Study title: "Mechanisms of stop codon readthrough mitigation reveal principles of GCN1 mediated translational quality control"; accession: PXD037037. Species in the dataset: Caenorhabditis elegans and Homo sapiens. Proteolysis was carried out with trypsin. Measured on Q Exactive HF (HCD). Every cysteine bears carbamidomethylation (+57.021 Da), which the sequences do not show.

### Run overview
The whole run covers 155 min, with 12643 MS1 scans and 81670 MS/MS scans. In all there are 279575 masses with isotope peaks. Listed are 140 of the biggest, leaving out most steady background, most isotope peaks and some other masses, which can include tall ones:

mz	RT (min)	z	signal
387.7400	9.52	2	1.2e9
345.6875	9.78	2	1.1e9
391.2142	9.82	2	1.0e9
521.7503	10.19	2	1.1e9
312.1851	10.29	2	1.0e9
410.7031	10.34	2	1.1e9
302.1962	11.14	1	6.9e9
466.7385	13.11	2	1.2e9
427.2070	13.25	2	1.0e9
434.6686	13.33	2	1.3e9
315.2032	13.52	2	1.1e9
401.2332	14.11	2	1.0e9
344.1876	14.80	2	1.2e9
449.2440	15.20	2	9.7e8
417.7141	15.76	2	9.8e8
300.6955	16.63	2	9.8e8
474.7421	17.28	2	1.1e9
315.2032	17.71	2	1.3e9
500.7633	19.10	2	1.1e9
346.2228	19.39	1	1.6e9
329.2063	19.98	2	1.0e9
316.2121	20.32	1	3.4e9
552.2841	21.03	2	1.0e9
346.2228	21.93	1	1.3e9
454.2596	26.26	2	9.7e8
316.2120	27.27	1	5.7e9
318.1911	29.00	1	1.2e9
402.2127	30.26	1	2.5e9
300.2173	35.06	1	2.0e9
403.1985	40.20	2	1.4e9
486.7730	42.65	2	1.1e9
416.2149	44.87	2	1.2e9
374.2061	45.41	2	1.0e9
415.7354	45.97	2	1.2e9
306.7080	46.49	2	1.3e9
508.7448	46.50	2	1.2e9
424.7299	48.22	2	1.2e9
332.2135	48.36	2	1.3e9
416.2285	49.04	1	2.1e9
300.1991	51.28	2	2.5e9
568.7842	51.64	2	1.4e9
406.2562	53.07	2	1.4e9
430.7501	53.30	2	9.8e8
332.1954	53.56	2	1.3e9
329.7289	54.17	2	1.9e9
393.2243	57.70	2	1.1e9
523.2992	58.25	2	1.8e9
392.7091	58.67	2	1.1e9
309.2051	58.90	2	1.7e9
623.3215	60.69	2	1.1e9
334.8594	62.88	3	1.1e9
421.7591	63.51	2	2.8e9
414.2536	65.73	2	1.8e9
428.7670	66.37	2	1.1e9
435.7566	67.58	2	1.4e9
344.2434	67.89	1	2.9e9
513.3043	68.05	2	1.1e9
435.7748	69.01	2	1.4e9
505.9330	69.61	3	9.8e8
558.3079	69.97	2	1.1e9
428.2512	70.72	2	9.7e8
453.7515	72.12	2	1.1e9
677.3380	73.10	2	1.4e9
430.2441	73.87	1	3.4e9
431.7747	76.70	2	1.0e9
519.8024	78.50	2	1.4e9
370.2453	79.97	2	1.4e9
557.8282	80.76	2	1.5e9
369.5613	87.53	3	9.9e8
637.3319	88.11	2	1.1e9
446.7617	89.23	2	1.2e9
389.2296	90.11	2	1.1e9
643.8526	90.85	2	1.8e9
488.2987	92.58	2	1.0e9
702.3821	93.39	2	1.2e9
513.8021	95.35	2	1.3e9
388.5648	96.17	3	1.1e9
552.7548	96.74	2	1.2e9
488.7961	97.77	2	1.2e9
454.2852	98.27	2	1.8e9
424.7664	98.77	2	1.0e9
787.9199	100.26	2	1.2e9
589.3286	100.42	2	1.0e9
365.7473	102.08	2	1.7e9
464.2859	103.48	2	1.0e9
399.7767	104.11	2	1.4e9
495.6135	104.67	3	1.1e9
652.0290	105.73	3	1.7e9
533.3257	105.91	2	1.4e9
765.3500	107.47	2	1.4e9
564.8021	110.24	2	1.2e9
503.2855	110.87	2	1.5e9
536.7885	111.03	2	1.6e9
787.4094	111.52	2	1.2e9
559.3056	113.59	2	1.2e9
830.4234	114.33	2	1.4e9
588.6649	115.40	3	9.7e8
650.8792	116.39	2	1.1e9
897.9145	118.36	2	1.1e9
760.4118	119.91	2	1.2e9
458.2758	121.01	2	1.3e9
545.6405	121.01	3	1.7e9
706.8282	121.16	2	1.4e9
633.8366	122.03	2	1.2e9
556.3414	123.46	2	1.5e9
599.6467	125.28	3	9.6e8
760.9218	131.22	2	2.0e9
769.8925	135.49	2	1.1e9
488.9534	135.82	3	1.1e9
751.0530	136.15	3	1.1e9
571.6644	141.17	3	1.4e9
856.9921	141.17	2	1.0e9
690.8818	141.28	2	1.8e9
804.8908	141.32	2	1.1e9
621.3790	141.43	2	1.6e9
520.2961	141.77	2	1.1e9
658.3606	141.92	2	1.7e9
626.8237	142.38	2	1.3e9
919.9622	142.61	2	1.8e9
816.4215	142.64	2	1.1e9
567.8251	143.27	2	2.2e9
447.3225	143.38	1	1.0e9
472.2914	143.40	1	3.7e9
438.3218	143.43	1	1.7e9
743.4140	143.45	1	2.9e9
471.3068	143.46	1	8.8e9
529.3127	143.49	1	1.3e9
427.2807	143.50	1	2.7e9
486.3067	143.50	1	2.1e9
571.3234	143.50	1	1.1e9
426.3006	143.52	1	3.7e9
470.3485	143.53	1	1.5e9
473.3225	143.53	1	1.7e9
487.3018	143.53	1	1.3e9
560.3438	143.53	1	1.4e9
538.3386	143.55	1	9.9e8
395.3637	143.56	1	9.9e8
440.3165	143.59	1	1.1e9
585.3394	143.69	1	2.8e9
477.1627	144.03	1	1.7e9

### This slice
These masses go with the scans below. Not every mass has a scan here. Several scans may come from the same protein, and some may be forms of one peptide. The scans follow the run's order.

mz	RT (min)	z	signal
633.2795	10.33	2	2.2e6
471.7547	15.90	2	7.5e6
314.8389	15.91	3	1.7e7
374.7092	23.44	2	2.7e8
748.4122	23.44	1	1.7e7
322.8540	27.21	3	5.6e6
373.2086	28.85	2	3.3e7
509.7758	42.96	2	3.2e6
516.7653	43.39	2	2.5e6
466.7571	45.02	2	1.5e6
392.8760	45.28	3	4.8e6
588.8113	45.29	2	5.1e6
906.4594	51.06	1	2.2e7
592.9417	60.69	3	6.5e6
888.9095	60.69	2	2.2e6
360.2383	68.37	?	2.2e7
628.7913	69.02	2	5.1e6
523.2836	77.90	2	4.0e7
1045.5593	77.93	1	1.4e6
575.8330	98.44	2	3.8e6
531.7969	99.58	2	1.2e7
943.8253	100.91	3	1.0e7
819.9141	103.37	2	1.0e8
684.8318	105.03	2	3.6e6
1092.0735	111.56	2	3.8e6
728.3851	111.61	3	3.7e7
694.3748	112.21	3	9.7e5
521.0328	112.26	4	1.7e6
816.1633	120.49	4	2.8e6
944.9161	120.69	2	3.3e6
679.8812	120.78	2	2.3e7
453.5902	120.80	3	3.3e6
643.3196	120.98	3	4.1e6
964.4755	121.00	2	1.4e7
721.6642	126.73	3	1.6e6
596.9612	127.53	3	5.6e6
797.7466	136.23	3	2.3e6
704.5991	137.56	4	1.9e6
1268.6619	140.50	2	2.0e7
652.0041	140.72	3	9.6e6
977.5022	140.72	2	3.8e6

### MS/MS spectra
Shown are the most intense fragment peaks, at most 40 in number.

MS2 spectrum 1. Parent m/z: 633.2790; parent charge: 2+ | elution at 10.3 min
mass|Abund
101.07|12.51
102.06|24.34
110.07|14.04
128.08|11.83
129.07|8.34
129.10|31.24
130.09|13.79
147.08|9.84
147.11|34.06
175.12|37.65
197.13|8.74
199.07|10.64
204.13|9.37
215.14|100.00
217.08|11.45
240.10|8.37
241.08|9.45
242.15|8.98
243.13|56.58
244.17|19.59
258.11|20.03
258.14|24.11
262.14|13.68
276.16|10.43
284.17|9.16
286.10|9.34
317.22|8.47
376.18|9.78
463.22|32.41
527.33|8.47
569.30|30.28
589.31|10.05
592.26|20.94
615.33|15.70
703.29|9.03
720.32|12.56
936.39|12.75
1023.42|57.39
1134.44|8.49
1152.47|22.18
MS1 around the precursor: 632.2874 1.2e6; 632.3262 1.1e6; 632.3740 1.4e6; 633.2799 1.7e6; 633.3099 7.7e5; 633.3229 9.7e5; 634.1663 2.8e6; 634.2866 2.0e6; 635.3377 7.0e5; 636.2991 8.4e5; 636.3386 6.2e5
Proposed sequence: IESSEQESNDK, probability 99%
Assigned peaks: 215.14 is a2, 1023.42 is y9, 243.13 is b2, 147.11 is y1, 463.22 is y4, 129.10 is y1-H2O, 102.06 is imm E, 1152.47 is y10, 592.26 is y5, 258.11 is EQ internal, 130.09 is y1-NH3, 262.14 is y2, 936.39 is y8, 720.32 is y6, 101.07 is imm Q, 217.08 is ES internal, 199.07 is ES-H2O internal, 376.18 is y3, 703.29 is y6-NH3, 240.10 is EQ-H2O internal

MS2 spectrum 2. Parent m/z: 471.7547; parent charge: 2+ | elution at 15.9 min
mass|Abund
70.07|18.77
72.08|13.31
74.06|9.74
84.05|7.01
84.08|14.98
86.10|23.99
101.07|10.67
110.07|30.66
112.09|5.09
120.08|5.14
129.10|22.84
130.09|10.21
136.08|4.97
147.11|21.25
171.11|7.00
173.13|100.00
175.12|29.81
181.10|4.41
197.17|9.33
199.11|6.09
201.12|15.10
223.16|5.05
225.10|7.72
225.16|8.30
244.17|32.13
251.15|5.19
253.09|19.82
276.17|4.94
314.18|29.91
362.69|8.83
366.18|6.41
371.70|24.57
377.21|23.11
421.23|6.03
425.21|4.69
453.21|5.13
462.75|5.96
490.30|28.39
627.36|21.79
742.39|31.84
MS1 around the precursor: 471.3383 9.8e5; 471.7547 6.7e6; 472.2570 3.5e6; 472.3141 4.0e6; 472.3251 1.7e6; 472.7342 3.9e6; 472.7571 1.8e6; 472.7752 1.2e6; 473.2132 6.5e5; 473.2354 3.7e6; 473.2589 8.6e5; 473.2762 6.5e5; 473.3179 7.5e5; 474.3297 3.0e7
Proposed sequence: TVDHITTR, probability 99%
Assigned peaks: 173.13 is a2, 742.39 is y6, 110.07 is imm H, 314.18 is y5^2+, 175.12 is y1, 490.30 is y4, 371.70 is y6^2+, 86.10 is imm L/I, 377.21 is y3, 627.36 is y5, 253.09 is DH internal, 201.12 is b2, 72.08 is imm V, 74.06 is a1, 362.69 is y6-H2O^2+, 225.10 is DH-CO internal, 366.18 is DHI internal, 421.23 is y7^2+, 462.75 is precursor-H2O^2+, 251.15 is HI internal, 453.21 is b4, 112.09 is imm R-NH3, 223.16 is HI-CO internal, 276.17 is y2, 425.21 is a4

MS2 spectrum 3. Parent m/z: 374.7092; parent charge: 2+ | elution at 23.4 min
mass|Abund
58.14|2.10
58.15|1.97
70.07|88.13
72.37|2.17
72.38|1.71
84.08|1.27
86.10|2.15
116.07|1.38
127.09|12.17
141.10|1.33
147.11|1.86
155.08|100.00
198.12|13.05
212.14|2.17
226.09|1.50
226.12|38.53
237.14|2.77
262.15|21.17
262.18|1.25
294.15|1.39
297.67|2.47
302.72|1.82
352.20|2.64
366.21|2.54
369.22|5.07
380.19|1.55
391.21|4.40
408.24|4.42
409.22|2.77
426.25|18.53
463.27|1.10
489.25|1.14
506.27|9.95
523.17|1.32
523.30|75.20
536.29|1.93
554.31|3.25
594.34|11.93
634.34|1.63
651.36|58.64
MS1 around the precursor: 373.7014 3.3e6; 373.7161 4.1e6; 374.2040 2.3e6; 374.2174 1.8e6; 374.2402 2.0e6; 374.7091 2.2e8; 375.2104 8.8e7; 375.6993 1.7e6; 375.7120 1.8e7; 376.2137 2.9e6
Proposed sequence: PGAPGPRP, probability 99%
Assigned peaks: 155.08 is b2, 70.07 is imm P, 523.30 is y5, 651.36 is y7, 226.12 is b3, 262.15 is y5^2+, 426.25 is y4, 198.12 is a3, 127.09 is a2, 594.34 is y6, 506.27 is y5-NH3, 369.22 is y3, 408.24 is y4-H2O, 409.22 is y4-NH3, 352.20 is y3-NH3, 297.67 is y6^2+, 380.19 is b5, 116.07 is y1

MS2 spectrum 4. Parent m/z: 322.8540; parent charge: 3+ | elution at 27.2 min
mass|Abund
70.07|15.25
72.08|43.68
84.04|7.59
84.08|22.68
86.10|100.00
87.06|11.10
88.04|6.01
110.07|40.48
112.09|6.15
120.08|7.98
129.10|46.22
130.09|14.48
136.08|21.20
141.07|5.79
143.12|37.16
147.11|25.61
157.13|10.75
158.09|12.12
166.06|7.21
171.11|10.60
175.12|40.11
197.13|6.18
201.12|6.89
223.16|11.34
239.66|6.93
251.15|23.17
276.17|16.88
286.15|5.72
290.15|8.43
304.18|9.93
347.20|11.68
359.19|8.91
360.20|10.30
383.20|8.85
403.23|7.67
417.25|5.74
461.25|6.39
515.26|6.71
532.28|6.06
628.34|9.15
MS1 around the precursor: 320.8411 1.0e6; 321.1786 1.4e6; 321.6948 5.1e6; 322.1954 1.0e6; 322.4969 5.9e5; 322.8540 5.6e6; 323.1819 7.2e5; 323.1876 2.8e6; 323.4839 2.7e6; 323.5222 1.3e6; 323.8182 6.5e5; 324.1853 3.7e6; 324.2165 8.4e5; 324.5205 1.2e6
Proposed sequence: ALHIANATR, probability 99%
Assigned peaks: 86.10 is imm L/I, 110.07 is imm H, 175.12 is y1, 251.15 is LH internal, 276.17 is y2, 158.09 is y1-NH3, 347.20 is y3, 223.16 is LH-CO internal, 87.06 is imm N, 157.13 is a2, 304.18 is b3-H2O, 628.34 is y6-NH3, 383.20 is y7-NH3^2+, 515.26 is y5-NH3, 461.25 is y4, 112.09 is imm R-NH3, 532.28 is y5

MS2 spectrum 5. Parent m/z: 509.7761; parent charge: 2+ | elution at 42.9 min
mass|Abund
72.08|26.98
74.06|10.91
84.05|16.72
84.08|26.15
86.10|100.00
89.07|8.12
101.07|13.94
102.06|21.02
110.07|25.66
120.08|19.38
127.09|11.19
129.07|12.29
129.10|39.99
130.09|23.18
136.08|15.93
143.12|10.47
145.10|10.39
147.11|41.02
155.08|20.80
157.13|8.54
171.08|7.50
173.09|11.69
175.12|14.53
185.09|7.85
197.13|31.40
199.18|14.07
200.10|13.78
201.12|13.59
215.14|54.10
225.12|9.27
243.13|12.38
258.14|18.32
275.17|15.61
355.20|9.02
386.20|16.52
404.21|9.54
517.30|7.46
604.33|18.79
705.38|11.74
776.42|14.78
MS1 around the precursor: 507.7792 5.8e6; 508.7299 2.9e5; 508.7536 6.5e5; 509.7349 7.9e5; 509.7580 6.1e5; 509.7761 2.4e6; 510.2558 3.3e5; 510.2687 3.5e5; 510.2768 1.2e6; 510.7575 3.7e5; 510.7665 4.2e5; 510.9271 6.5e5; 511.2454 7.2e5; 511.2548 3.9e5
Proposed sequence: ELATSIEQK, probability 99%
Assigned peaks: 86.10 is imm L/I, 215.14 is a2, 147.11 is y1, 129.10 is y1-H2O, 84.08 is imm K-NH3, 130.09 is y1-NH3, 102.06 is a1, 155.08 is AT-H2O internal, 604.33 is y5, 258.14 is y2-NH3, 84.05 is imm E-H2O, 386.20 is y3-H2O, 275.17 is y2, 776.42 is y7, 101.07 is imm Q, 201.12 is SI internal, 243.13 is b2, 705.38 is y6, 173.09 is AT internal, 74.06 is imm T, 145.10 is AT-CO internal, 404.21 is y3, 225.12 is b2-H2O, 517.30 is y4

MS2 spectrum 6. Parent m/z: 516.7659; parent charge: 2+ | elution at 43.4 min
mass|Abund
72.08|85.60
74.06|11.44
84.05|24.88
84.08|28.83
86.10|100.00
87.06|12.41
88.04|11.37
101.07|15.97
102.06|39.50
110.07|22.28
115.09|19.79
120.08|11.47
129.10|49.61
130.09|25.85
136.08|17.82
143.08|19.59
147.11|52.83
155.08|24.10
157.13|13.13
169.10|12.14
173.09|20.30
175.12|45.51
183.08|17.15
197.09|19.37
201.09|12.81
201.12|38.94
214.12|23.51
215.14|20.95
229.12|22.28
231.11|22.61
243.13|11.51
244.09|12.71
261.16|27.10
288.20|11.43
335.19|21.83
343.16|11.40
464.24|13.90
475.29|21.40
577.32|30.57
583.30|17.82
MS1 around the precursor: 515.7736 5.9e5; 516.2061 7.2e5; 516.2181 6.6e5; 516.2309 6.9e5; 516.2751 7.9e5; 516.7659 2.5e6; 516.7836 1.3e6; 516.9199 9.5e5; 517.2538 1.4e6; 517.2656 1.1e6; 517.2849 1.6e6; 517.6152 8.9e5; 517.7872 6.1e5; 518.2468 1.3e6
Proposed sequence: EAEDITINK, probability 99%
Assigned peaks: 86.10 is imm L/I, 147.11 is y1, 129.10 is y1-H2O, 102.06 is a1, 84.08 is imm K-NH3, 261.16 is y2, 130.09 is y1-NH3, 84.05 is imm E-H2O, 475.29 is y4, 173.09 is a2, 183.08 is b2-H2O, 201.09 is b2, 87.06 is imm N, 74.06 is imm T, 88.04 is imm D

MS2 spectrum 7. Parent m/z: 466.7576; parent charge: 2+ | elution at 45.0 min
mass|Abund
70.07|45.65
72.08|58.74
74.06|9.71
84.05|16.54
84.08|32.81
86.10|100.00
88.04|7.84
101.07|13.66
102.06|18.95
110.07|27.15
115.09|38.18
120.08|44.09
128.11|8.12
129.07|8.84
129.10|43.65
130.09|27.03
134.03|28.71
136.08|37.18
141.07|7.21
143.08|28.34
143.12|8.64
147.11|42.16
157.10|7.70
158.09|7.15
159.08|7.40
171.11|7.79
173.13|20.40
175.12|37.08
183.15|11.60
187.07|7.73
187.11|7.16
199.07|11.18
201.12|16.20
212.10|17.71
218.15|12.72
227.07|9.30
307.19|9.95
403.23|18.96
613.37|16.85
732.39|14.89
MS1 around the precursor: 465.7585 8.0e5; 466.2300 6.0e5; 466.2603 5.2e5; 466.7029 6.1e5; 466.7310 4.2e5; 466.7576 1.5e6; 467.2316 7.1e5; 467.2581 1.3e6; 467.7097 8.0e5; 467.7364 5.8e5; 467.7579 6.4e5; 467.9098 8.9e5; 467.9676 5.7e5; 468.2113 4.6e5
Proposed sequence: VTSLEEVR, probability 50%
Assigned peaks: 86.10 is imm L/I, 72.08 is imm V, 175.12 is y1, 173.13 is a2, 403.23 is y3, 102.06 is imm E, 84.05 is imm E-H2O, 201.12 is b2, 732.39 is y6, 74.06 is imm T, 158.09 is y1-NH3

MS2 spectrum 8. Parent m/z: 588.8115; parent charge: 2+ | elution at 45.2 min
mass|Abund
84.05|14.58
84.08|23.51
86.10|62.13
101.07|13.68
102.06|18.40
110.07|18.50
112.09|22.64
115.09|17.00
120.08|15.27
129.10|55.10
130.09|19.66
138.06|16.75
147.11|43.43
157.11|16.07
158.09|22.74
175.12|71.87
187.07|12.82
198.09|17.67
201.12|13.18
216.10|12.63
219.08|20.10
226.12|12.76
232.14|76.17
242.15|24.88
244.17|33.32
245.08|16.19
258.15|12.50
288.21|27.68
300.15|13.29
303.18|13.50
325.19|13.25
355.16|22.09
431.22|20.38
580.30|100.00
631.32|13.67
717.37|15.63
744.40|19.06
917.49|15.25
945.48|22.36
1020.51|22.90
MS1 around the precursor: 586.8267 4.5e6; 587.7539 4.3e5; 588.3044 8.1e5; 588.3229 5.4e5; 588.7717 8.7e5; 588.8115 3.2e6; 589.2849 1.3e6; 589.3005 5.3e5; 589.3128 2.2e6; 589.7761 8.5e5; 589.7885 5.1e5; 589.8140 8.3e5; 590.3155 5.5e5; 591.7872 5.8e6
Proposed sequence: RFEGVAGVEGR, probability 99%
Assigned peaks: 580.30 is precursor-NH3^2+, 232.14 is y2, 175.12 is y1, 1020.51 is y10, 158.09 is y1-NH3, 112.09 is imm R-NH3, 945.48 is b9, 744.40 is y8, 102.06 is imm E, 157.11 is y1-H2O, 717.37 is b7, 120.08 is imm F, 917.49 is a9, 84.05 is imm E-H2O

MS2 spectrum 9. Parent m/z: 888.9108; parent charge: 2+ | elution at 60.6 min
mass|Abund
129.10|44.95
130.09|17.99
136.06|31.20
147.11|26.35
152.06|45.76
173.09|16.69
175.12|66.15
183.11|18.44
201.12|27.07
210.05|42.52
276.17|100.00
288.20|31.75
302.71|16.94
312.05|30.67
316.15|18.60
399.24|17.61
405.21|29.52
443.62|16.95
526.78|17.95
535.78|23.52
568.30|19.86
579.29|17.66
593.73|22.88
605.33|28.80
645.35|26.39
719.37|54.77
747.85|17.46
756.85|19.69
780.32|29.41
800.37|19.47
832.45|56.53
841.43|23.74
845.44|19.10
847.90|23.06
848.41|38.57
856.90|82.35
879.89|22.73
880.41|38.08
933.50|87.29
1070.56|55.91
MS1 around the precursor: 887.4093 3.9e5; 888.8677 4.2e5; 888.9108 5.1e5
Proposed sequence: LSDEDM[+15.9949]HTLNSIETR, probability 99%
Assigned peaks: 276.17 is y2, 933.50 is y8, 856.90 is precursor-CH4SO^2+, 175.12 is y1, 832.45 is y7, 1070.56 is y9, 719.37 is y6, 405.21 is y3, 780.32 is b7-CH4SO, 605.33 is y5, 201.12 is b2, 535.78 is y9^2+, 316.15 is b3, 183.11 is b2-H2O, 526.78 is y9-H2O^2+

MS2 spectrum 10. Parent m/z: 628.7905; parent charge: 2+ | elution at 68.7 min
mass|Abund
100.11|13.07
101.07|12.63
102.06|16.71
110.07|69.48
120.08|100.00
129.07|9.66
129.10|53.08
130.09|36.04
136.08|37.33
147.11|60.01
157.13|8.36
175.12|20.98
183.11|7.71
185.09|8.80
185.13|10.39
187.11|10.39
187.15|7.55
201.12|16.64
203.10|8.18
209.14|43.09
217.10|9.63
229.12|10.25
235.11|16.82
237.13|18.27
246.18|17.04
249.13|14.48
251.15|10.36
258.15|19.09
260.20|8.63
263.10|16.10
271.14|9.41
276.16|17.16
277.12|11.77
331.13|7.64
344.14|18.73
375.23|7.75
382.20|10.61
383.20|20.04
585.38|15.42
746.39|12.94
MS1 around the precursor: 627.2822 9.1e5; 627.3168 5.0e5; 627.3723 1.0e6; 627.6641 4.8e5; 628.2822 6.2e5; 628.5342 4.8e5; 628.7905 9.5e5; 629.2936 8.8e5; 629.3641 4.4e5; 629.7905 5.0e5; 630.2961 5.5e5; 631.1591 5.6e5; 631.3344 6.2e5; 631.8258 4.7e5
Proposed sequence: FDTM[+15.9949]EELVEK, probability 99%
Assigned peaks: 120.08 is imm F, 147.11 is y1, 129.10 is y1-H2O, 130.09 is y1-NH3, 258.15 is y2-H2O, 276.16 is y2, 235.11 is a2, 102.06 is imm E, 263.10 is b2, 746.39 is y6, 375.23 is y3

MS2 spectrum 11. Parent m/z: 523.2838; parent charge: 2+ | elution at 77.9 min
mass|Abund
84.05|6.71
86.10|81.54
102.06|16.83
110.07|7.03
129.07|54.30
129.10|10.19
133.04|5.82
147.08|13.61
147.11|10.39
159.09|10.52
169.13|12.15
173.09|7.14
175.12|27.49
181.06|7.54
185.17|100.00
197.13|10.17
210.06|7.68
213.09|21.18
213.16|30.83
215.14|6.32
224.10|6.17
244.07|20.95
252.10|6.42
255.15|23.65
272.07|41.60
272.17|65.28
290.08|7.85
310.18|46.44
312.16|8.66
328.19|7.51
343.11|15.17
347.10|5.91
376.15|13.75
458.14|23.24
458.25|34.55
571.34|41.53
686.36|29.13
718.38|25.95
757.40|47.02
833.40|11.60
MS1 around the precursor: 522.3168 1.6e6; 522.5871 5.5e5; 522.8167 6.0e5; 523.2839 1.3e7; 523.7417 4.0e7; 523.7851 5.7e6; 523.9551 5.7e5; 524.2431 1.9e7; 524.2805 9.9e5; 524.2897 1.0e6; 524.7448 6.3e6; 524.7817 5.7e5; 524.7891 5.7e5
Proposed sequence: VIDPVPDYK, probability 95%
Assigned peaks: 185.17 is a2, 86.10 is imm L/I, 310.18 is y2, 213.16 is b2, 718.38 is y6, 376.15 is PDY internal, 833.40 is y7, 147.11 is y1, 129.10 is y1-H2O, 312.16 is DPV internal, 328.19 is b3

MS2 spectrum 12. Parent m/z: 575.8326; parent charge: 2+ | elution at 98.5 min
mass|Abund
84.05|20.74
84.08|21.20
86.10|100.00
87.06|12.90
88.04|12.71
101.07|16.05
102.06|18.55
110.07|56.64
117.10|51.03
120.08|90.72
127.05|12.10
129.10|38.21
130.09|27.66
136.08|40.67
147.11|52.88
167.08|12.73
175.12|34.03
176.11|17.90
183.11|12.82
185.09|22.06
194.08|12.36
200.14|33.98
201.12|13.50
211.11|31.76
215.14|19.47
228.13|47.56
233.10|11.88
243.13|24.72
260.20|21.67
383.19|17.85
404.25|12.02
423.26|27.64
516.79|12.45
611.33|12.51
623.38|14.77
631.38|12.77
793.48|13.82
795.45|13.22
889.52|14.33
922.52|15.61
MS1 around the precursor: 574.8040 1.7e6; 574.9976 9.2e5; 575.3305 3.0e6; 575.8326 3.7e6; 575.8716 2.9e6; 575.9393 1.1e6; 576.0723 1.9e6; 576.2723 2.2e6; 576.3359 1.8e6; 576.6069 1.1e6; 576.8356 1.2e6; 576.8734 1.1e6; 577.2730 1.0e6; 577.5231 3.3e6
Proposed sequence: VQEGLTVYLK via the M+1 peak, probability 99%
Assigned peaks: 86.10 is imm L/I, 147.11 is y1, 228.13 is b2, 136.08 is imm Y, 129.10 is y1-H2O, 200.14 is a2, 211.11 is b2-NH3, 130.09 is y1-NH3, 423.26 is y3, 260.20 is y2, 84.08 is imm K-NH3, 84.05 is imm E-H2O, 215.14 is LT internal, 102.06 is imm E, 101.07 is imm Q, 922.52 is y8, 623.38 is y5, 793.48 is y7, 201.12 is TV internal, 183.11 is TV-H2O internal, 516.79 is y9-H2O^2+

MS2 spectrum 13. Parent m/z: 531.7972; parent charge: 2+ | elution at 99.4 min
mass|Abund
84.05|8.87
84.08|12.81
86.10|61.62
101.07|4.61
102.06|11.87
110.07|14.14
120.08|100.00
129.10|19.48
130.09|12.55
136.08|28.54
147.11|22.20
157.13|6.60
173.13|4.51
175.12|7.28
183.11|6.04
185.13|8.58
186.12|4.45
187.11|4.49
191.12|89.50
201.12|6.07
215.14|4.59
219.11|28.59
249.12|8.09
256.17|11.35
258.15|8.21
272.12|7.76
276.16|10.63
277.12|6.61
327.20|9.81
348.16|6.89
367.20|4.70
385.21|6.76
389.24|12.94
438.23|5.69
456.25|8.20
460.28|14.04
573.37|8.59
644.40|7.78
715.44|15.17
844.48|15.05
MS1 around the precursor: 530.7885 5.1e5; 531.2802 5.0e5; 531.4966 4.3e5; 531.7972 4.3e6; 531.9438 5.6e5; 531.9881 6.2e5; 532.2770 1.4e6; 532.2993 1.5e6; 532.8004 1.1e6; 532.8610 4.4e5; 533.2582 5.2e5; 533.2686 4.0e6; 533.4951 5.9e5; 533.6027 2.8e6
Proposed sequence: AFEAALALEK, probability 99%
Assigned peaks: 120.08 is imm F, 191.12 is a2, 86.10 is imm L/I, 219.11 is b2, 147.11 is y1, 129.10 is y1-H2O, 715.44 is y7, 844.48 is y8, 460.28 is y4, 389.24 is y3, 84.08 is imm K-NH3, 130.09 is y1-NH3, 102.06 is imm E, 256.17 is AAL internal, 276.16 is y2, 327.20 is AALA internal, 84.05 is imm E-H2O, 573.37 is y5, 185.13 is AL internal, 258.15 is y2-H2O, 249.12 is FE-CO internal, 644.40 is y6, 272.12 is EAA internal, 348.16 is b3, 385.21 is EAAL internal, 277.12 is FE internal, 157.13 is AL-CO internal

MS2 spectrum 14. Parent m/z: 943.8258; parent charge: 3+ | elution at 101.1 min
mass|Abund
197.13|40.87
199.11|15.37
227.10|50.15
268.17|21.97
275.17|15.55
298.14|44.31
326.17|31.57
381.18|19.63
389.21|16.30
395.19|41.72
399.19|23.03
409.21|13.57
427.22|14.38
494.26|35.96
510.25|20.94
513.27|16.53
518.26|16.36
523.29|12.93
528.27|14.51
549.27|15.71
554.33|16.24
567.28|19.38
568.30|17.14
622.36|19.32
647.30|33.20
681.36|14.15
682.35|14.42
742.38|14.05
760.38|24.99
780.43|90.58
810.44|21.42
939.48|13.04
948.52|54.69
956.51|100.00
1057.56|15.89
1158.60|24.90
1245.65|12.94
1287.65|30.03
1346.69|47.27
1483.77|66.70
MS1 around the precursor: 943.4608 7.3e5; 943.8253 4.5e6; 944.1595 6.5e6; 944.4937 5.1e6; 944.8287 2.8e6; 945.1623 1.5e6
Proposed sequence: SAKPEPAVPAPEATPVETTPVIEENKQ, probability 99%
Assigned peaks: 956.51 is y8, 780.43 is b8, 1483.77 is y13, 948.52 is b10, 227.10 is PE internal, 1346.69 is b14, 298.14 is EPA internal, 395.19 is PEPA internal, 197.13 is VP internal, 494.26 is PEPAV internal, 647.30 is y5, 326.17 is PVE internal, 1287.65 is y11, 760.38 is y6, 1158.60 is y10, 399.19 is PEAT internal, 268.17 is PAV internal, 567.28 is PAPEAT internal, 568.30 is PVIEE internal, 513.27 is b5, 518.26 is y4, 389.21 is y3, 1057.56 is y9, 275.17 is y2, 199.11 is TP internal, 528.27 is PVETT internal, 427.22 is TPVE internal, 681.36 is b7, 742.38 is y13^2+, 939.48 is y8-NH3, 1245.65 is b13, 523.29 is b11^2+

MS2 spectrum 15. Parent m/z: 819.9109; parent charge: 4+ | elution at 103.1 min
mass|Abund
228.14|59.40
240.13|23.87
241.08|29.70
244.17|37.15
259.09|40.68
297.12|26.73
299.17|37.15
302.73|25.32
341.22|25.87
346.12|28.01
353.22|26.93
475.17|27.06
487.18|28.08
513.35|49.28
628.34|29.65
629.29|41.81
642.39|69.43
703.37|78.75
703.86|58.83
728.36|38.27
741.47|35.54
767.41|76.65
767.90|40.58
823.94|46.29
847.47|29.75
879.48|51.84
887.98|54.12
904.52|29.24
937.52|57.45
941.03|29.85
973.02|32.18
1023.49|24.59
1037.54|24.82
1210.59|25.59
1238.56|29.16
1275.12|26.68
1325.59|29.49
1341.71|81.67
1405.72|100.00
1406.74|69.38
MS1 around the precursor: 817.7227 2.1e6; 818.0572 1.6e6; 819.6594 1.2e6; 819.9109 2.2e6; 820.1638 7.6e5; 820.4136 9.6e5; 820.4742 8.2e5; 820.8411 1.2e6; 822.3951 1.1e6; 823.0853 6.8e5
Proposed sequence: LSDQGQVESEEEAVQIKPQEM[+15.9949]YVEIRPK via the M+1 peak, probability 85%; else LSDQGQVESEEEAVQIKP[+15.9949]QEMYVEIRPK via the M+1 peak, probability 10%
Assigned peaks, assuming the first: 1405.72 is y11, 1341.71 is y11-CH4SO, 703.37 is y11^2+, 767.41 is y12^2+, 642.39 is y5, 228.14 is QV internal, 937.52 is y15^2+, 887.98 is y14^2+, 879.48 is y14-NH3^2+, 513.35 is y4, 823.94 is y13^2+, 629.29 is b6, 259.09 is EE internal, 728.36 is b7, 244.17 is y2, 299.17 is AVQ internal, 741.47 is y6, 973.02 is y16^2+, 941.03 is y16-CH4SO^2+, 241.08 is EE-H2O internal, 904.52 is y7, 346.12 is ESE internal, 475.17 is ESEE internal, 341.22 is VQI internal, 1037.54 is y17^2+

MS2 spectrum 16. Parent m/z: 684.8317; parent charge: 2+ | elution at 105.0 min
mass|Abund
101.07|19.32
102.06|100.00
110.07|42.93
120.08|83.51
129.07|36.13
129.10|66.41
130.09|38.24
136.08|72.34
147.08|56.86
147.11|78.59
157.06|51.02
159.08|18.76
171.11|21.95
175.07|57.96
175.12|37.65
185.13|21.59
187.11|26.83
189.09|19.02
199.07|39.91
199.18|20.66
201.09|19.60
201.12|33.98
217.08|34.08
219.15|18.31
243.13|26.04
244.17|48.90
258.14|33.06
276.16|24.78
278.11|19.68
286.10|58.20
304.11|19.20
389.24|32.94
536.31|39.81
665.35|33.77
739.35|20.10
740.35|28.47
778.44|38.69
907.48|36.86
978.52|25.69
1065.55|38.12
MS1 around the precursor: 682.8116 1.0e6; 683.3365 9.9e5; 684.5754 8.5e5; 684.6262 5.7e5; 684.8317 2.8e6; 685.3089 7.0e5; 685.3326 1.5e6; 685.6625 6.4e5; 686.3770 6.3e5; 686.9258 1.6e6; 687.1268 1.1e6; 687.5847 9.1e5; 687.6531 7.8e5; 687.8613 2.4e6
Proposed sequence: SSESAELEFLEK, probability 99%
Assigned peaks: 102.06 is imm E, 120.08 is imm F, 147.11 is y1, 129.10 is y1-H2O, 286.10 is b3-H2O, 175.07 is b2, 147.08 is a2, 157.06 is b2-H2O, 199.07 is SE-H2O internal, 536.31 is y4, 778.44 is y6, 130.09 is y1-NH3, 1065.55 is y9, 907.48 is y7, 217.08 is SE internal, 665.35 is y5, 258.14 is y2-H2O, 389.24 is y3, 243.13 is EL internal, 978.52 is y8, 276.16 is y2, 201.09 is AE internal, 304.11 is b3, 189.09 is SE-CO internal, 159.08 is SA internal

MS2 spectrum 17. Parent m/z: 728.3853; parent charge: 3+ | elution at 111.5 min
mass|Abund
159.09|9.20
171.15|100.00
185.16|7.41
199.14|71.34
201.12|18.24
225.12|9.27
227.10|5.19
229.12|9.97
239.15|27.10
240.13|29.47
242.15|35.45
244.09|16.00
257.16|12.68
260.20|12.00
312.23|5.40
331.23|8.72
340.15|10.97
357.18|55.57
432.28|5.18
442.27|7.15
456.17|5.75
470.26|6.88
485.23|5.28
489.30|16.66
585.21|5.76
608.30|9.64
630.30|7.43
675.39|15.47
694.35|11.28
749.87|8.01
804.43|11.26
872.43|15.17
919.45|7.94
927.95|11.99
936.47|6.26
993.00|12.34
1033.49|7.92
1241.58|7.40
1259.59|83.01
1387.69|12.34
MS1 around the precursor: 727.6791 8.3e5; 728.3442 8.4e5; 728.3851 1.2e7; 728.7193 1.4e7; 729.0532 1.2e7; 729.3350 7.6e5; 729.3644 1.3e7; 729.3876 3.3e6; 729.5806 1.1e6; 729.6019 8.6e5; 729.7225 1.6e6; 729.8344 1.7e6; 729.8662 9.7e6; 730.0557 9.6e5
Proposed sequence: VVLQDIQKPENDEWGTALK, probability 99%
Assigned peaks: 171.15 is a2, 1259.59 is y11, 199.14 is b2, 357.18 is LQD internal, 242.15 is LQ internal, 201.12 is DI-CO internal, 489.30 is y5, 244.09 is QD internal, 675.39 is y6, 872.43 is y15^2+, 257.16 is QK internal, 993.00 is y17^2+, 1387.69 is y12, 260.20 is y2, 927.95 is y16-NH3^2+, 694.35 is y12^2+, 804.43 is y7, 229.12 is DI internal, 159.09 is imm W, 331.23 is y3, 749.87 is y13-NH3^2+, 919.45 is y8, 1033.49 is y9, 630.30 is y11^2+, 1241.58 is y11-H2O, 470.26 is LQDI internal, 936.47 is y16^2+, 585.21 is PENDE internal, 456.17 is PEND internal, 312.23 is b3, 485.23 is QDIQ internal, 227.10 is PE internal, 432.28 is y4

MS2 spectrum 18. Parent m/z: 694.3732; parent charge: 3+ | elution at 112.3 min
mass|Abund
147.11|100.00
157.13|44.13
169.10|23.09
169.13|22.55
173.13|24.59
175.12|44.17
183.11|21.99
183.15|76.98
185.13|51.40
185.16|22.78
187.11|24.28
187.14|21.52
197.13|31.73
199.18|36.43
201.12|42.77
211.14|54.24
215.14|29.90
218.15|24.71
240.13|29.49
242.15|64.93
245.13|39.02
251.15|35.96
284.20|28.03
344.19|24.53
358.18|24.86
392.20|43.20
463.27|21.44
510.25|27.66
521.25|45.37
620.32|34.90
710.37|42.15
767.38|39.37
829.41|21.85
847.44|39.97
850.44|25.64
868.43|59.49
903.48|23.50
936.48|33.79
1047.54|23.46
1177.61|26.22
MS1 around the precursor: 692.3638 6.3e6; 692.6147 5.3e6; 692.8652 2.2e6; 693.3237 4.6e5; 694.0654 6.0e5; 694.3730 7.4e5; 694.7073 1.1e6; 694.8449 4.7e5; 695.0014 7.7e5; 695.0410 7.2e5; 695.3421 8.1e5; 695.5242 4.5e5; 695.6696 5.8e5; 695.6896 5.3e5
Proposed sequence: LQQHLTEIASLHTVFSEK, probability 90%
Assigned peaks: 147.11 is y1, 242.15 is b2, 710.37 is y6, 847.44 is y7, 245.13 is b4-H2O^2+, 510.25 is y4, 850.44 is b7, 903.48 is b16^2+, 1047.54 is y9, 829.41 is y7-H2O

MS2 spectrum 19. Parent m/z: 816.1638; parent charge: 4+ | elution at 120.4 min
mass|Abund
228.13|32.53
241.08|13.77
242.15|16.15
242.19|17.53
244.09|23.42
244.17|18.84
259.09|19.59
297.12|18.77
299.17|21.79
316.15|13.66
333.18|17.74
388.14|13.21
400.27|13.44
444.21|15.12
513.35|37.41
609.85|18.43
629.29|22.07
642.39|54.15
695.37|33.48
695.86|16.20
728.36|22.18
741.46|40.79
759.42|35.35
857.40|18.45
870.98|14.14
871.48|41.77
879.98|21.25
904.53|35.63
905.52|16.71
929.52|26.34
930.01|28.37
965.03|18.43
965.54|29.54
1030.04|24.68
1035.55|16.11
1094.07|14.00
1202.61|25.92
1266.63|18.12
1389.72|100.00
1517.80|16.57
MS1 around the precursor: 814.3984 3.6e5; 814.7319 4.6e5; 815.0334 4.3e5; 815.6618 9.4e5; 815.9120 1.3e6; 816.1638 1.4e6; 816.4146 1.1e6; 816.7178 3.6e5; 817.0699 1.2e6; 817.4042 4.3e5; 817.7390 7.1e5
Proposed sequence: LSDQGQVESEEEAVQIKPQEMYVEIRPK via the M+2 peak, probability 99%
Assigned peaks: 1389.72 is y11, 642.39 is y5, 871.48 is y14-NH3^2+, 741.46 is y6, 513.35 is y4, 904.53 is y7, 759.42 is y12^2+, 695.37 is y11^2+, 228.13 is QV internal, 965.54 is y16^2+ isotope, 929.52 is y15^2+, 244.09 is DQ internal, 728.36 is b7, 629.29 is b6, 299.17 is AVQ internal, 879.98 is y14^2+, 259.09 is EE internal, 244.17 is y2, 857.40 is b8, 965.03 is y16^2+, 1266.63 is y21^2+, 242.19 is IK internal, 1517.80 is y12, 242.15 is QI internal, 1035.55 is y8, 444.21 is b4, 870.98 is y14-H2O^2+, 1094.07 is y18^2+, 241.08 is EE-H2O internal, 316.15 is b3, 400.27 is y3

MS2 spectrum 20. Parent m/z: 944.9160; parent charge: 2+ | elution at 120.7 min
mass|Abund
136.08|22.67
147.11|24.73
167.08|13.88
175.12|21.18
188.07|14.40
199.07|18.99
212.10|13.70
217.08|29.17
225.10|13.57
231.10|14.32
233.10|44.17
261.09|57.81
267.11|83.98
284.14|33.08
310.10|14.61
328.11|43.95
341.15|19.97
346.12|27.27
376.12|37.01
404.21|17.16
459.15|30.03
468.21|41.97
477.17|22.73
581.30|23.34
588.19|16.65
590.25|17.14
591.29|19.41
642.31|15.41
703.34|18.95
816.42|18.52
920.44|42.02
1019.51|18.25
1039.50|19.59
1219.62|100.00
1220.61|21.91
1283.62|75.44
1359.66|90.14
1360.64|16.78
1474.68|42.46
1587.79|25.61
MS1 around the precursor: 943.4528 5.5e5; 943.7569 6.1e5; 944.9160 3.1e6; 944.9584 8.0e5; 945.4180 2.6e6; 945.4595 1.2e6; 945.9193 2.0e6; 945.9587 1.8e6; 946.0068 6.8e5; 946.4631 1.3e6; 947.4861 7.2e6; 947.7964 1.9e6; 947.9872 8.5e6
Proposed sequence: MEDTEPFSEELLSSM[+15.9949]K, probability 99%
Assigned peaks: 1219.62 is y11-CH4SO, 1283.62 is y11, 261.09 is b2, 233.10 is a2, 328.11 is EDT-H2O internal, 468.21 is y4, 376.12 is b3, 459.15 is b4-H2O, 346.12 is EDT internal, 147.11 is y1, 581.30 is y5, 477.17 is b4, 1039.50 is y9, 703.34 is PFSEEL internal, 404.21 is y4-CH4SO, 590.25 is PFSEE internal, 588.19 is b5-H2O, 642.31 is y11^2+

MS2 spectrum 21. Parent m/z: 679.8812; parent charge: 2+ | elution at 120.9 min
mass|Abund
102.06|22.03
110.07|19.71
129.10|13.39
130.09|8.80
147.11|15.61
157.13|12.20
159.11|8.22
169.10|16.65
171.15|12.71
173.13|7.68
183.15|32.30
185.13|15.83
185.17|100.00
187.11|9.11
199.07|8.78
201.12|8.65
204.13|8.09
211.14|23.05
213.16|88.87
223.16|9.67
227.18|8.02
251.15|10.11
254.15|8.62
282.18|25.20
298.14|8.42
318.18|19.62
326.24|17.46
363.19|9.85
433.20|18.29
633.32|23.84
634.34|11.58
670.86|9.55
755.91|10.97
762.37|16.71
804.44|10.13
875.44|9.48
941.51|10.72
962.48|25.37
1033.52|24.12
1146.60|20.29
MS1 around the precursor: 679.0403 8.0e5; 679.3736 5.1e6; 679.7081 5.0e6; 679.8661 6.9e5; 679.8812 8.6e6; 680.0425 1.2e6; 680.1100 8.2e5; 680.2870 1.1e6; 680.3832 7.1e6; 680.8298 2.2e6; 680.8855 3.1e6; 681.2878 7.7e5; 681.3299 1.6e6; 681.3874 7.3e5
Proposed sequence: VILASLESLDNGK, probability 99%
Assigned peaks: 185.17 is a2, 213.16 is b2, 962.48 is y9, 1033.52 is y10, 633.32 is y6, 102.06 is imm E, 1146.60 is y11, 318.18 is y3, 433.20 is y4, 326.24 is b3, 762.37 is y7, 185.13 is LA internal, 147.11 is y1, 129.10 is y1-H2O, 157.13 is LA-CO internal, 875.44 is y8, 187.11 is y2-NH3, 130.09 is y1-NH3, 201.12 is SL internal, 204.13 is y2, 227.18 is IL internal, 173.13 is SL-CO internal

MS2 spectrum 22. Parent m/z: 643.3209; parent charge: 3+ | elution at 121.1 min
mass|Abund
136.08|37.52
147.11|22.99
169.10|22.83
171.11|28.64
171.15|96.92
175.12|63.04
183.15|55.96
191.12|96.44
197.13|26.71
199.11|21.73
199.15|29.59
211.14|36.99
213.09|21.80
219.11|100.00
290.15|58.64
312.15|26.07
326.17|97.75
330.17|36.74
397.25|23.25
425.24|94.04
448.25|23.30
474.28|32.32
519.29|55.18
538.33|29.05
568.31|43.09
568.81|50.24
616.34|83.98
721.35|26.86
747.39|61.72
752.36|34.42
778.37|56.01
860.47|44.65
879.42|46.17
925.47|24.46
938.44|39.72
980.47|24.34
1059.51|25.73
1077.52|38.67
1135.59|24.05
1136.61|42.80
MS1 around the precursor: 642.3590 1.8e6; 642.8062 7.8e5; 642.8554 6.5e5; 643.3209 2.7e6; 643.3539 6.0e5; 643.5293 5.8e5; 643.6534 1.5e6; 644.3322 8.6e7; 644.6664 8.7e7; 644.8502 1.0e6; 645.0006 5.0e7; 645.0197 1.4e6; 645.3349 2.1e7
Proposed sequence: FAAFALTEPTTGSDASSVR, probability 99%
Assigned peaks: 219.11 is b2, 191.12 is a2, 175.12 is y1, 290.15 is b3, 778.37 is y8, 519.29 is y5, 879.42 is y9, 1077.52 is y11, 721.35 is y7, 1059.51 is y11-H2O, 980.47 is y10, 448.25 is y4

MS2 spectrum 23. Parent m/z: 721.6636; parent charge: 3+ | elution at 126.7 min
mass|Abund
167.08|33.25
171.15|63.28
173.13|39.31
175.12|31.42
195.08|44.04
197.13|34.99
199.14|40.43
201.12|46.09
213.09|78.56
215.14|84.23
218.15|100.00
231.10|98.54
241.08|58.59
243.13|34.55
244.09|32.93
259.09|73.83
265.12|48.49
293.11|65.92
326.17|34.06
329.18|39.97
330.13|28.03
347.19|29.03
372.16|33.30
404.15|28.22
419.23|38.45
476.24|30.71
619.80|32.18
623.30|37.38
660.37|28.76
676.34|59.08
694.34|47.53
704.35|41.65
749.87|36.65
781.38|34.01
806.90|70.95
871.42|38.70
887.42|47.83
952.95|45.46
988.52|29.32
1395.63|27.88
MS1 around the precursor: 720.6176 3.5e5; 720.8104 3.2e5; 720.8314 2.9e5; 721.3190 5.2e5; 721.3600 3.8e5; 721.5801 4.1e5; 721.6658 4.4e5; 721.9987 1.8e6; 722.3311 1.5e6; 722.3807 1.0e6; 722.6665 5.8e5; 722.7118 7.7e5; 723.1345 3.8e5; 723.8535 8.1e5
Proposed sequence: EEYENFLREQMAFEEAK, probability 99%
Assigned peaks: 218.15 is y2, 231.10 is a2, 259.09 is b2, 806.90 is y13^2+, 293.11 is EY internal, 676.34 is y11^2+, 241.08 is b2-H2O, 265.12 is EY-CO internal, 694.34 is y6, 201.12 is y2-NH3, 952.95 is y15^2+, 329.18 is y3-H2O, 871.42 is y14^2+, 623.30 is y5, 749.87 is y12^2+, 244.09 is EN internal, 619.80 is y10^2+, 476.24 is y4, 347.19 is y3, 404.15 is b3-H2O, 330.13 is EEA internal

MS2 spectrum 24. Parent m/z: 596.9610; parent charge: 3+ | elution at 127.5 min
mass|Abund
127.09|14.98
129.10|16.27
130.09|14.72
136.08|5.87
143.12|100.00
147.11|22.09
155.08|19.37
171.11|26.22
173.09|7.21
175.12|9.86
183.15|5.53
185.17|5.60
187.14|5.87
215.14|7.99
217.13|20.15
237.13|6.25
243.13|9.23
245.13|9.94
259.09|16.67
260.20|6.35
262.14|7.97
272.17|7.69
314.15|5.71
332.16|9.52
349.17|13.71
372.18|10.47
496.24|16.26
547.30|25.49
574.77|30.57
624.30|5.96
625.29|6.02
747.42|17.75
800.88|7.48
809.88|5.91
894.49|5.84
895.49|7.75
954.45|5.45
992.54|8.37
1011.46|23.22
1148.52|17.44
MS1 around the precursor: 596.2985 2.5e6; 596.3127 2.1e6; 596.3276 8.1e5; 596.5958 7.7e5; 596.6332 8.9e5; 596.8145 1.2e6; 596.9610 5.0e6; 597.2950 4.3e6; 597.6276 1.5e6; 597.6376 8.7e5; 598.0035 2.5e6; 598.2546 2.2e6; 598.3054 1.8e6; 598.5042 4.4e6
Proposed sequence: GLEELVHGSELEFSDK, probability 99%
Assigned peaks: 143.12 is a2, 574.77 is y10^2+, 171.11 is b2, 1011.46 is y9, 147.11 is y1, 1148.52 is y10, 259.09 is EE internal, 129.10 is y1-H2O, 496.24 is y4, 130.09 is y1-NH3, 349.17 is y3, 372.18 is LEE internal, 243.13 is LE internal, 215.14 is LE-CO internal, 262.14 is y2, 800.88 is y14-H2O^2+, 237.13 is VH internal, 625.29 is y5, 624.30 is y11^2+, 809.88 is y14^2+, 954.45 is y8

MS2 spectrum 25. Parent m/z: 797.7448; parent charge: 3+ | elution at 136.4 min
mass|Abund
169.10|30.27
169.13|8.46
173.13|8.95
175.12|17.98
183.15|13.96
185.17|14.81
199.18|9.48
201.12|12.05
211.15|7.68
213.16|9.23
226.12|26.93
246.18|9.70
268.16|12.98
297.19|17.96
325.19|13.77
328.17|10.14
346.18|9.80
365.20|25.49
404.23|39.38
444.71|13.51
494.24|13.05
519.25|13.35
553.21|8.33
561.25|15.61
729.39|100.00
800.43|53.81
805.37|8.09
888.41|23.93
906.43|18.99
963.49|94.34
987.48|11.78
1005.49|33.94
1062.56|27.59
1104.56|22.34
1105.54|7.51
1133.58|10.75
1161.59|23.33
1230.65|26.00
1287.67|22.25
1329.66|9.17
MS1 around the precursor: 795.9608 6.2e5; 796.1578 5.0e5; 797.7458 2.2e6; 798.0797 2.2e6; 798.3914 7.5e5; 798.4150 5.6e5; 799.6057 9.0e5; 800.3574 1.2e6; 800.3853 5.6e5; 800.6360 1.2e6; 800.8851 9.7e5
Proposed sequence: KSESEPFTVVGPAVYAPLDSAAR, probability 99%
Assigned peaks: 729.39 is y7, 963.49 is y9, 800.43 is y8, 404.23 is y4, 1005.49 is b9, 169.10 is PA internal, 1062.56 is y10, 226.12 is GPA internal, 1230.65 is y12, 365.20 is y7^2+, 888.41 is b8-H2O, 1161.59 is b11, 1104.56 is b10, 1287.67 is y13, 906.43 is b8, 175.12 is y1, 561.25 is b5, 183.15 is PL-CO internal, 325.19 is VGPA internal, 444.71 is b8-H2O^2+, 519.25 is y5, 494.24 is b9-H2O^2+, 268.16 is PAV internal, 201.12 is TV internal, 987.48 is b9-H2O, 1133.58 is a11, 328.17 is PFT-H2O internal, 346.18 is PFT internal, 1329.66 is b13, 173.13 is TV-CO internal, 805.37 is b7, 211.15 is PL internal

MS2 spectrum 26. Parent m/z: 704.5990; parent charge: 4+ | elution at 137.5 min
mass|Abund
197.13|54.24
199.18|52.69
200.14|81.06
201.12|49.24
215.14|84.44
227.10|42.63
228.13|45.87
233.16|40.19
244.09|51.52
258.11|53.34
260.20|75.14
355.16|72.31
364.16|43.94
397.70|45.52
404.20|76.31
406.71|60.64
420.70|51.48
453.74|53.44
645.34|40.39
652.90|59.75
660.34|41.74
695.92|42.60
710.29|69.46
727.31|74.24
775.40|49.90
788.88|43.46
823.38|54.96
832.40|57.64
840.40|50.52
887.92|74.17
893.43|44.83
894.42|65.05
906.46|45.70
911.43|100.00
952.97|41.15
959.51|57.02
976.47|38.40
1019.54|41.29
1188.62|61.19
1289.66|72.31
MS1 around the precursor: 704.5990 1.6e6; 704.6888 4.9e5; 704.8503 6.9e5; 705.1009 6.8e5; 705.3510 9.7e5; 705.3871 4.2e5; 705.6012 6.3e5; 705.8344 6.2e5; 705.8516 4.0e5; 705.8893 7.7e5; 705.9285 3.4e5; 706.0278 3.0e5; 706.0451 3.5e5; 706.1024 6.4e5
Proposed sequence: QAEHFNIAIQDMQTTQDALRDELK, probability 90%
Assigned peaks: 911.43 is b8, 200.14 is NI-CO internal, 260.20 is y2, 727.31 is b6, 887.92 is y15-NH3^2+, 355.16 is b6-H2O^2+, 1289.66 is y11, 710.29 is b6-NH3, 894.42 is b8-NH3, 1188.62 is y10, 832.40 is y14^2+, 959.51 is y8, 823.38 is b7-NH3, 244.09 is QD internal, 420.70 is b7^2+, 840.40 is b7, 228.13 is NI internal, 893.43 is b8-H2O, 364.16 is b6^2+, 952.97 is y16^2+, 645.34 is y11^2+

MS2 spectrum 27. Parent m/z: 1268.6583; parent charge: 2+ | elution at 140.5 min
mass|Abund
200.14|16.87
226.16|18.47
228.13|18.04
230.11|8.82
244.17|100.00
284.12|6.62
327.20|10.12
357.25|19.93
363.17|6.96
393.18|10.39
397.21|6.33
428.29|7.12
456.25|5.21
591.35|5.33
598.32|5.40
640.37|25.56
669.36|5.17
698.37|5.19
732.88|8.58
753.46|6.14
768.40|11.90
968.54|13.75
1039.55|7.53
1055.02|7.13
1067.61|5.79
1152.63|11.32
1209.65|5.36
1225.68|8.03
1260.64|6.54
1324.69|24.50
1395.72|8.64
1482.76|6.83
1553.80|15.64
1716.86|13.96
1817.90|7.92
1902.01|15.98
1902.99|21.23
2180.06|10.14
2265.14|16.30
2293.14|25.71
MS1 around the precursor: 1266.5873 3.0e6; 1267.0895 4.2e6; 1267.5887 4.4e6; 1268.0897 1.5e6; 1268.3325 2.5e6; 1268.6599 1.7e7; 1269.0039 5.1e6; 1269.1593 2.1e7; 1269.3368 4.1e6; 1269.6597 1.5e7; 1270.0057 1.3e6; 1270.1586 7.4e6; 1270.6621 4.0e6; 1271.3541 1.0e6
Proposed sequence: NIVEAAAVRDIGDASAYTQYALPK, probability 99%
Assigned peaks: 244.17 is y2, 2293.14 is b22, 1324.69 is b13, 357.25 is y3, 226.16 is y2-H2O, 228.13 is b2, 200.14 is a2, 2265.14 is a22, 1553.80 is b16, 1716.86 is b17, 768.40 is b16-H2O^2+, 1152.63 is b11, 393.18 is YTQ internal, 2180.06 is b21, 327.20 is b3, 230.11 is TQ internal, 1395.72 is b14, 732.88 is b15-H2O^2+, 1817.90 is b18, 1039.55 is b10, 1055.02 is b20^2+, 428.29 is y4, 363.17 is QYA internal, 1482.76 is b15, 598.32 is b6, 1209.65 is b12, 591.35 is y5, 456.25 is b4, 698.37 is b14^2+, 669.36 is b7

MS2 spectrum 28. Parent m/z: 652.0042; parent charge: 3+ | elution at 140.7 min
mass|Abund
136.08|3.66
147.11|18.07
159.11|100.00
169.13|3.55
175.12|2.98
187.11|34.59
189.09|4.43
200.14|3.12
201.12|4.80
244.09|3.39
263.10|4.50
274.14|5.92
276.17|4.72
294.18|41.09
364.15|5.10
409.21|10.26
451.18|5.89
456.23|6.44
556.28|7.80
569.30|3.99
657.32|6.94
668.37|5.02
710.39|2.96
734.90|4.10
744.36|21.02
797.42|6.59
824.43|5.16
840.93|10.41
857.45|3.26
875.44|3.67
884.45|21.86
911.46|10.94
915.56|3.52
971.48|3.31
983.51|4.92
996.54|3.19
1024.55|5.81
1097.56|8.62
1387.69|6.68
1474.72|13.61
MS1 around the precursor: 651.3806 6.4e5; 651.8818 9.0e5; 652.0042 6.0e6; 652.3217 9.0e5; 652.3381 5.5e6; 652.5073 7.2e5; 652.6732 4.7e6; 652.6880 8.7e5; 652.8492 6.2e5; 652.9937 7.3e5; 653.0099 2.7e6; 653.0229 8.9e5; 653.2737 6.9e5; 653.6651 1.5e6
Proposed sequence: SVSPDRIVENISTFDFK, probability 99%
Assigned peaks: 159.11 is a2, 294.18 is y2, 187.11 is b2, 884.45 is y15^2+, 744.36 is y6, 147.11 is y1, 840.93 is y14^2+, 409.21 is y3, 1097.56 is b10, 556.28 is y4, 657.32 is y5, 274.14 is b3, 451.18 is STFD internal, 364.15 is TFD internal, 983.51 is b9, 201.12 is IS internal, 276.17 is y2-H2O, 263.10 is FD internal, 189.09 is ST internal, 734.90 is y12^2+, 875.44 is y15-H2O^2+, 244.09 is EN internal, 971.48 is y8, 857.45 is y7, 710.39 is PDRIVE internal

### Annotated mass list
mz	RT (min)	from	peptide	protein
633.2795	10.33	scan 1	IESSEQESNDK	let-502
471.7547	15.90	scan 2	TVDHITTR	acdh-12
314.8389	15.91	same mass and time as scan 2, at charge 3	TVDHITTR	acdh-12
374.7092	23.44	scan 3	PGAPGPRP	rps-26
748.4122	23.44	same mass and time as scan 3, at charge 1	PGAPGPRP	rps-26
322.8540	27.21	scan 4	ALHIANATR	alh-1
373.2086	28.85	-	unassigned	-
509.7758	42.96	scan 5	ELATSIEQK	syx-18
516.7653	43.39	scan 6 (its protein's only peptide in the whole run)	EAEDITINK	Transmembrane protein 53 (Q22750) (rests on one peptide)
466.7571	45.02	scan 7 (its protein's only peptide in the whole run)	VTSLEEVR (only a guess)	cutc-1, if the peptide is right (rests on one peptide)
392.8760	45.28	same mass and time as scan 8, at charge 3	RFEGVAGVEGR	col-101
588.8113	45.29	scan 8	RFEGVAGVEGR	col-101
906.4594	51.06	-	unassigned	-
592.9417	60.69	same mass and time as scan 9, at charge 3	LSDEDM[+15.9949]HTLNSIETR	exc-15
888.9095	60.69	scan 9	LSDEDM[+15.9949]HTLNSIETR	exc-15
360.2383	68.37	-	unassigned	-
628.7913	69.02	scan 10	FDTM[+15.9949]EELVEK	alh-1
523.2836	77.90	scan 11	VIDPVPDYK	dpy-11
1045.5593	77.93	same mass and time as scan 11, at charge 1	VIDPVPDYK	dpy-11
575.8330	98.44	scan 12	VQEGLTVYLK via the M+1 peak	syx-18
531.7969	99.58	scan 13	AFEAALALEK	ftn-2
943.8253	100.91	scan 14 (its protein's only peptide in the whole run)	SAKPEPAVPAPEATPVETTPVIEENKQ	tin-9.2 (rests on one peptide)
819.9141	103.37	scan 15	LSDQGQVESEEEAVQIKPQEM[+15.9949]YVEIRPK via the M+1 peak (site uncertain)	pat-3
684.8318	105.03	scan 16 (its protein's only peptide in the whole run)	SSESAELEFLEK	frm-4 (rests on one peptide)
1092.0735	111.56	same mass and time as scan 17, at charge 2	VVLQDIQKPENDEWGTALK	ftn-2
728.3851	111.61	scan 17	VVLQDIQKPENDEWGTALK	ftn-2
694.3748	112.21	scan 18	LQQHLTEIASLHTVFSEK	syx-18
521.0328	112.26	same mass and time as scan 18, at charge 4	LQQHLTEIASLHTVFSEK	syx-18
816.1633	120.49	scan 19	LSDQGQVESEEEAVQIKPQEMYVEIRPK via the M+2 peak	pat-3
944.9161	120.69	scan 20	MEDTEPFSEELLSSM[+15.9949]K	goa-1
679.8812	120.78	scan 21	VILASLESLDNGK	alh-1
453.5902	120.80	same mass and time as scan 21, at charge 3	VILASLESLDNGK	alh-1
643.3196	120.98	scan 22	FAAFALTEPTTGSDASSVR	acdh-12
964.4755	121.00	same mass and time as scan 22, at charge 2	FAAFALTEPTTGSDASSVR	acdh-12
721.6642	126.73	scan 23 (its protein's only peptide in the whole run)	EEYENFLREQMAFEEAK	Protein PET100 homolog, mitochondrial (Q9NAA4) (rests on one peptide)
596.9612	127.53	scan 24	GLEELVHGSELEFSDK	syx-18
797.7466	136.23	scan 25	KSESEPFTVVGPAVYAPLDSAAR	zig-11
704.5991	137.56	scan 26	QAEHFNIAIQDMQTTQDALRDELK	let-502
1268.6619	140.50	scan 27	NIVEAAAVRDIGDASAYTQYALPK	rps-26
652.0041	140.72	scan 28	SVSPDRIVENISTFDFK	exc-15
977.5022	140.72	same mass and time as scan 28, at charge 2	SVSPDRIVENISTFDFK	exc-15

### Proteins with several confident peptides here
- Scans 1 and 26: 2 peptides of Rho-associated protein kinase let-502 (let-502, P92199). These scans cover residues 805-815 and 892-915 of its 1173 residues.
- Scans 2 and 22: 2 peptides of Very long-chain specific acyl-CoA dehydrogenase, mitochondrial (acdh-12, Q19057). These scans cover residues 180-198 and 327-334 of its 613 residues.
- Scans 3 and 27: 2 peptides of Small ribosomal subunit protein eS26 (rps-26, O45499). These scans cover residues 43-66 and 110-117 of its 117 residues.
- Scans 4, 10 and 21: 3 peptides of Aldehyde dehydrogenase domain-containing protein (alh-1, Q20780). These scans cover residues 110-122, 420-429 and 449-457 of its 510 residues.
- Scans 5, 12, 18 and 24: 4 peptides of t-SNARE coiled-coil homology domain-containing protein (syx-18, O76413). These scans cover residues 17-25, 134-143, 185-200 and 336-353 of its 415 residues.
- Scans 9 and 28: 2 peptides of NADP-dependent oxidoreductase domain-containing protein (exc-15, Q22352). These scans cover residues 269-300 of its 333 residues.
- Scans 13 and 17: 2 peptides of Ferritin (ftn-2, Q9TYS3). These scans cover residues 76-104 of its 170 residues.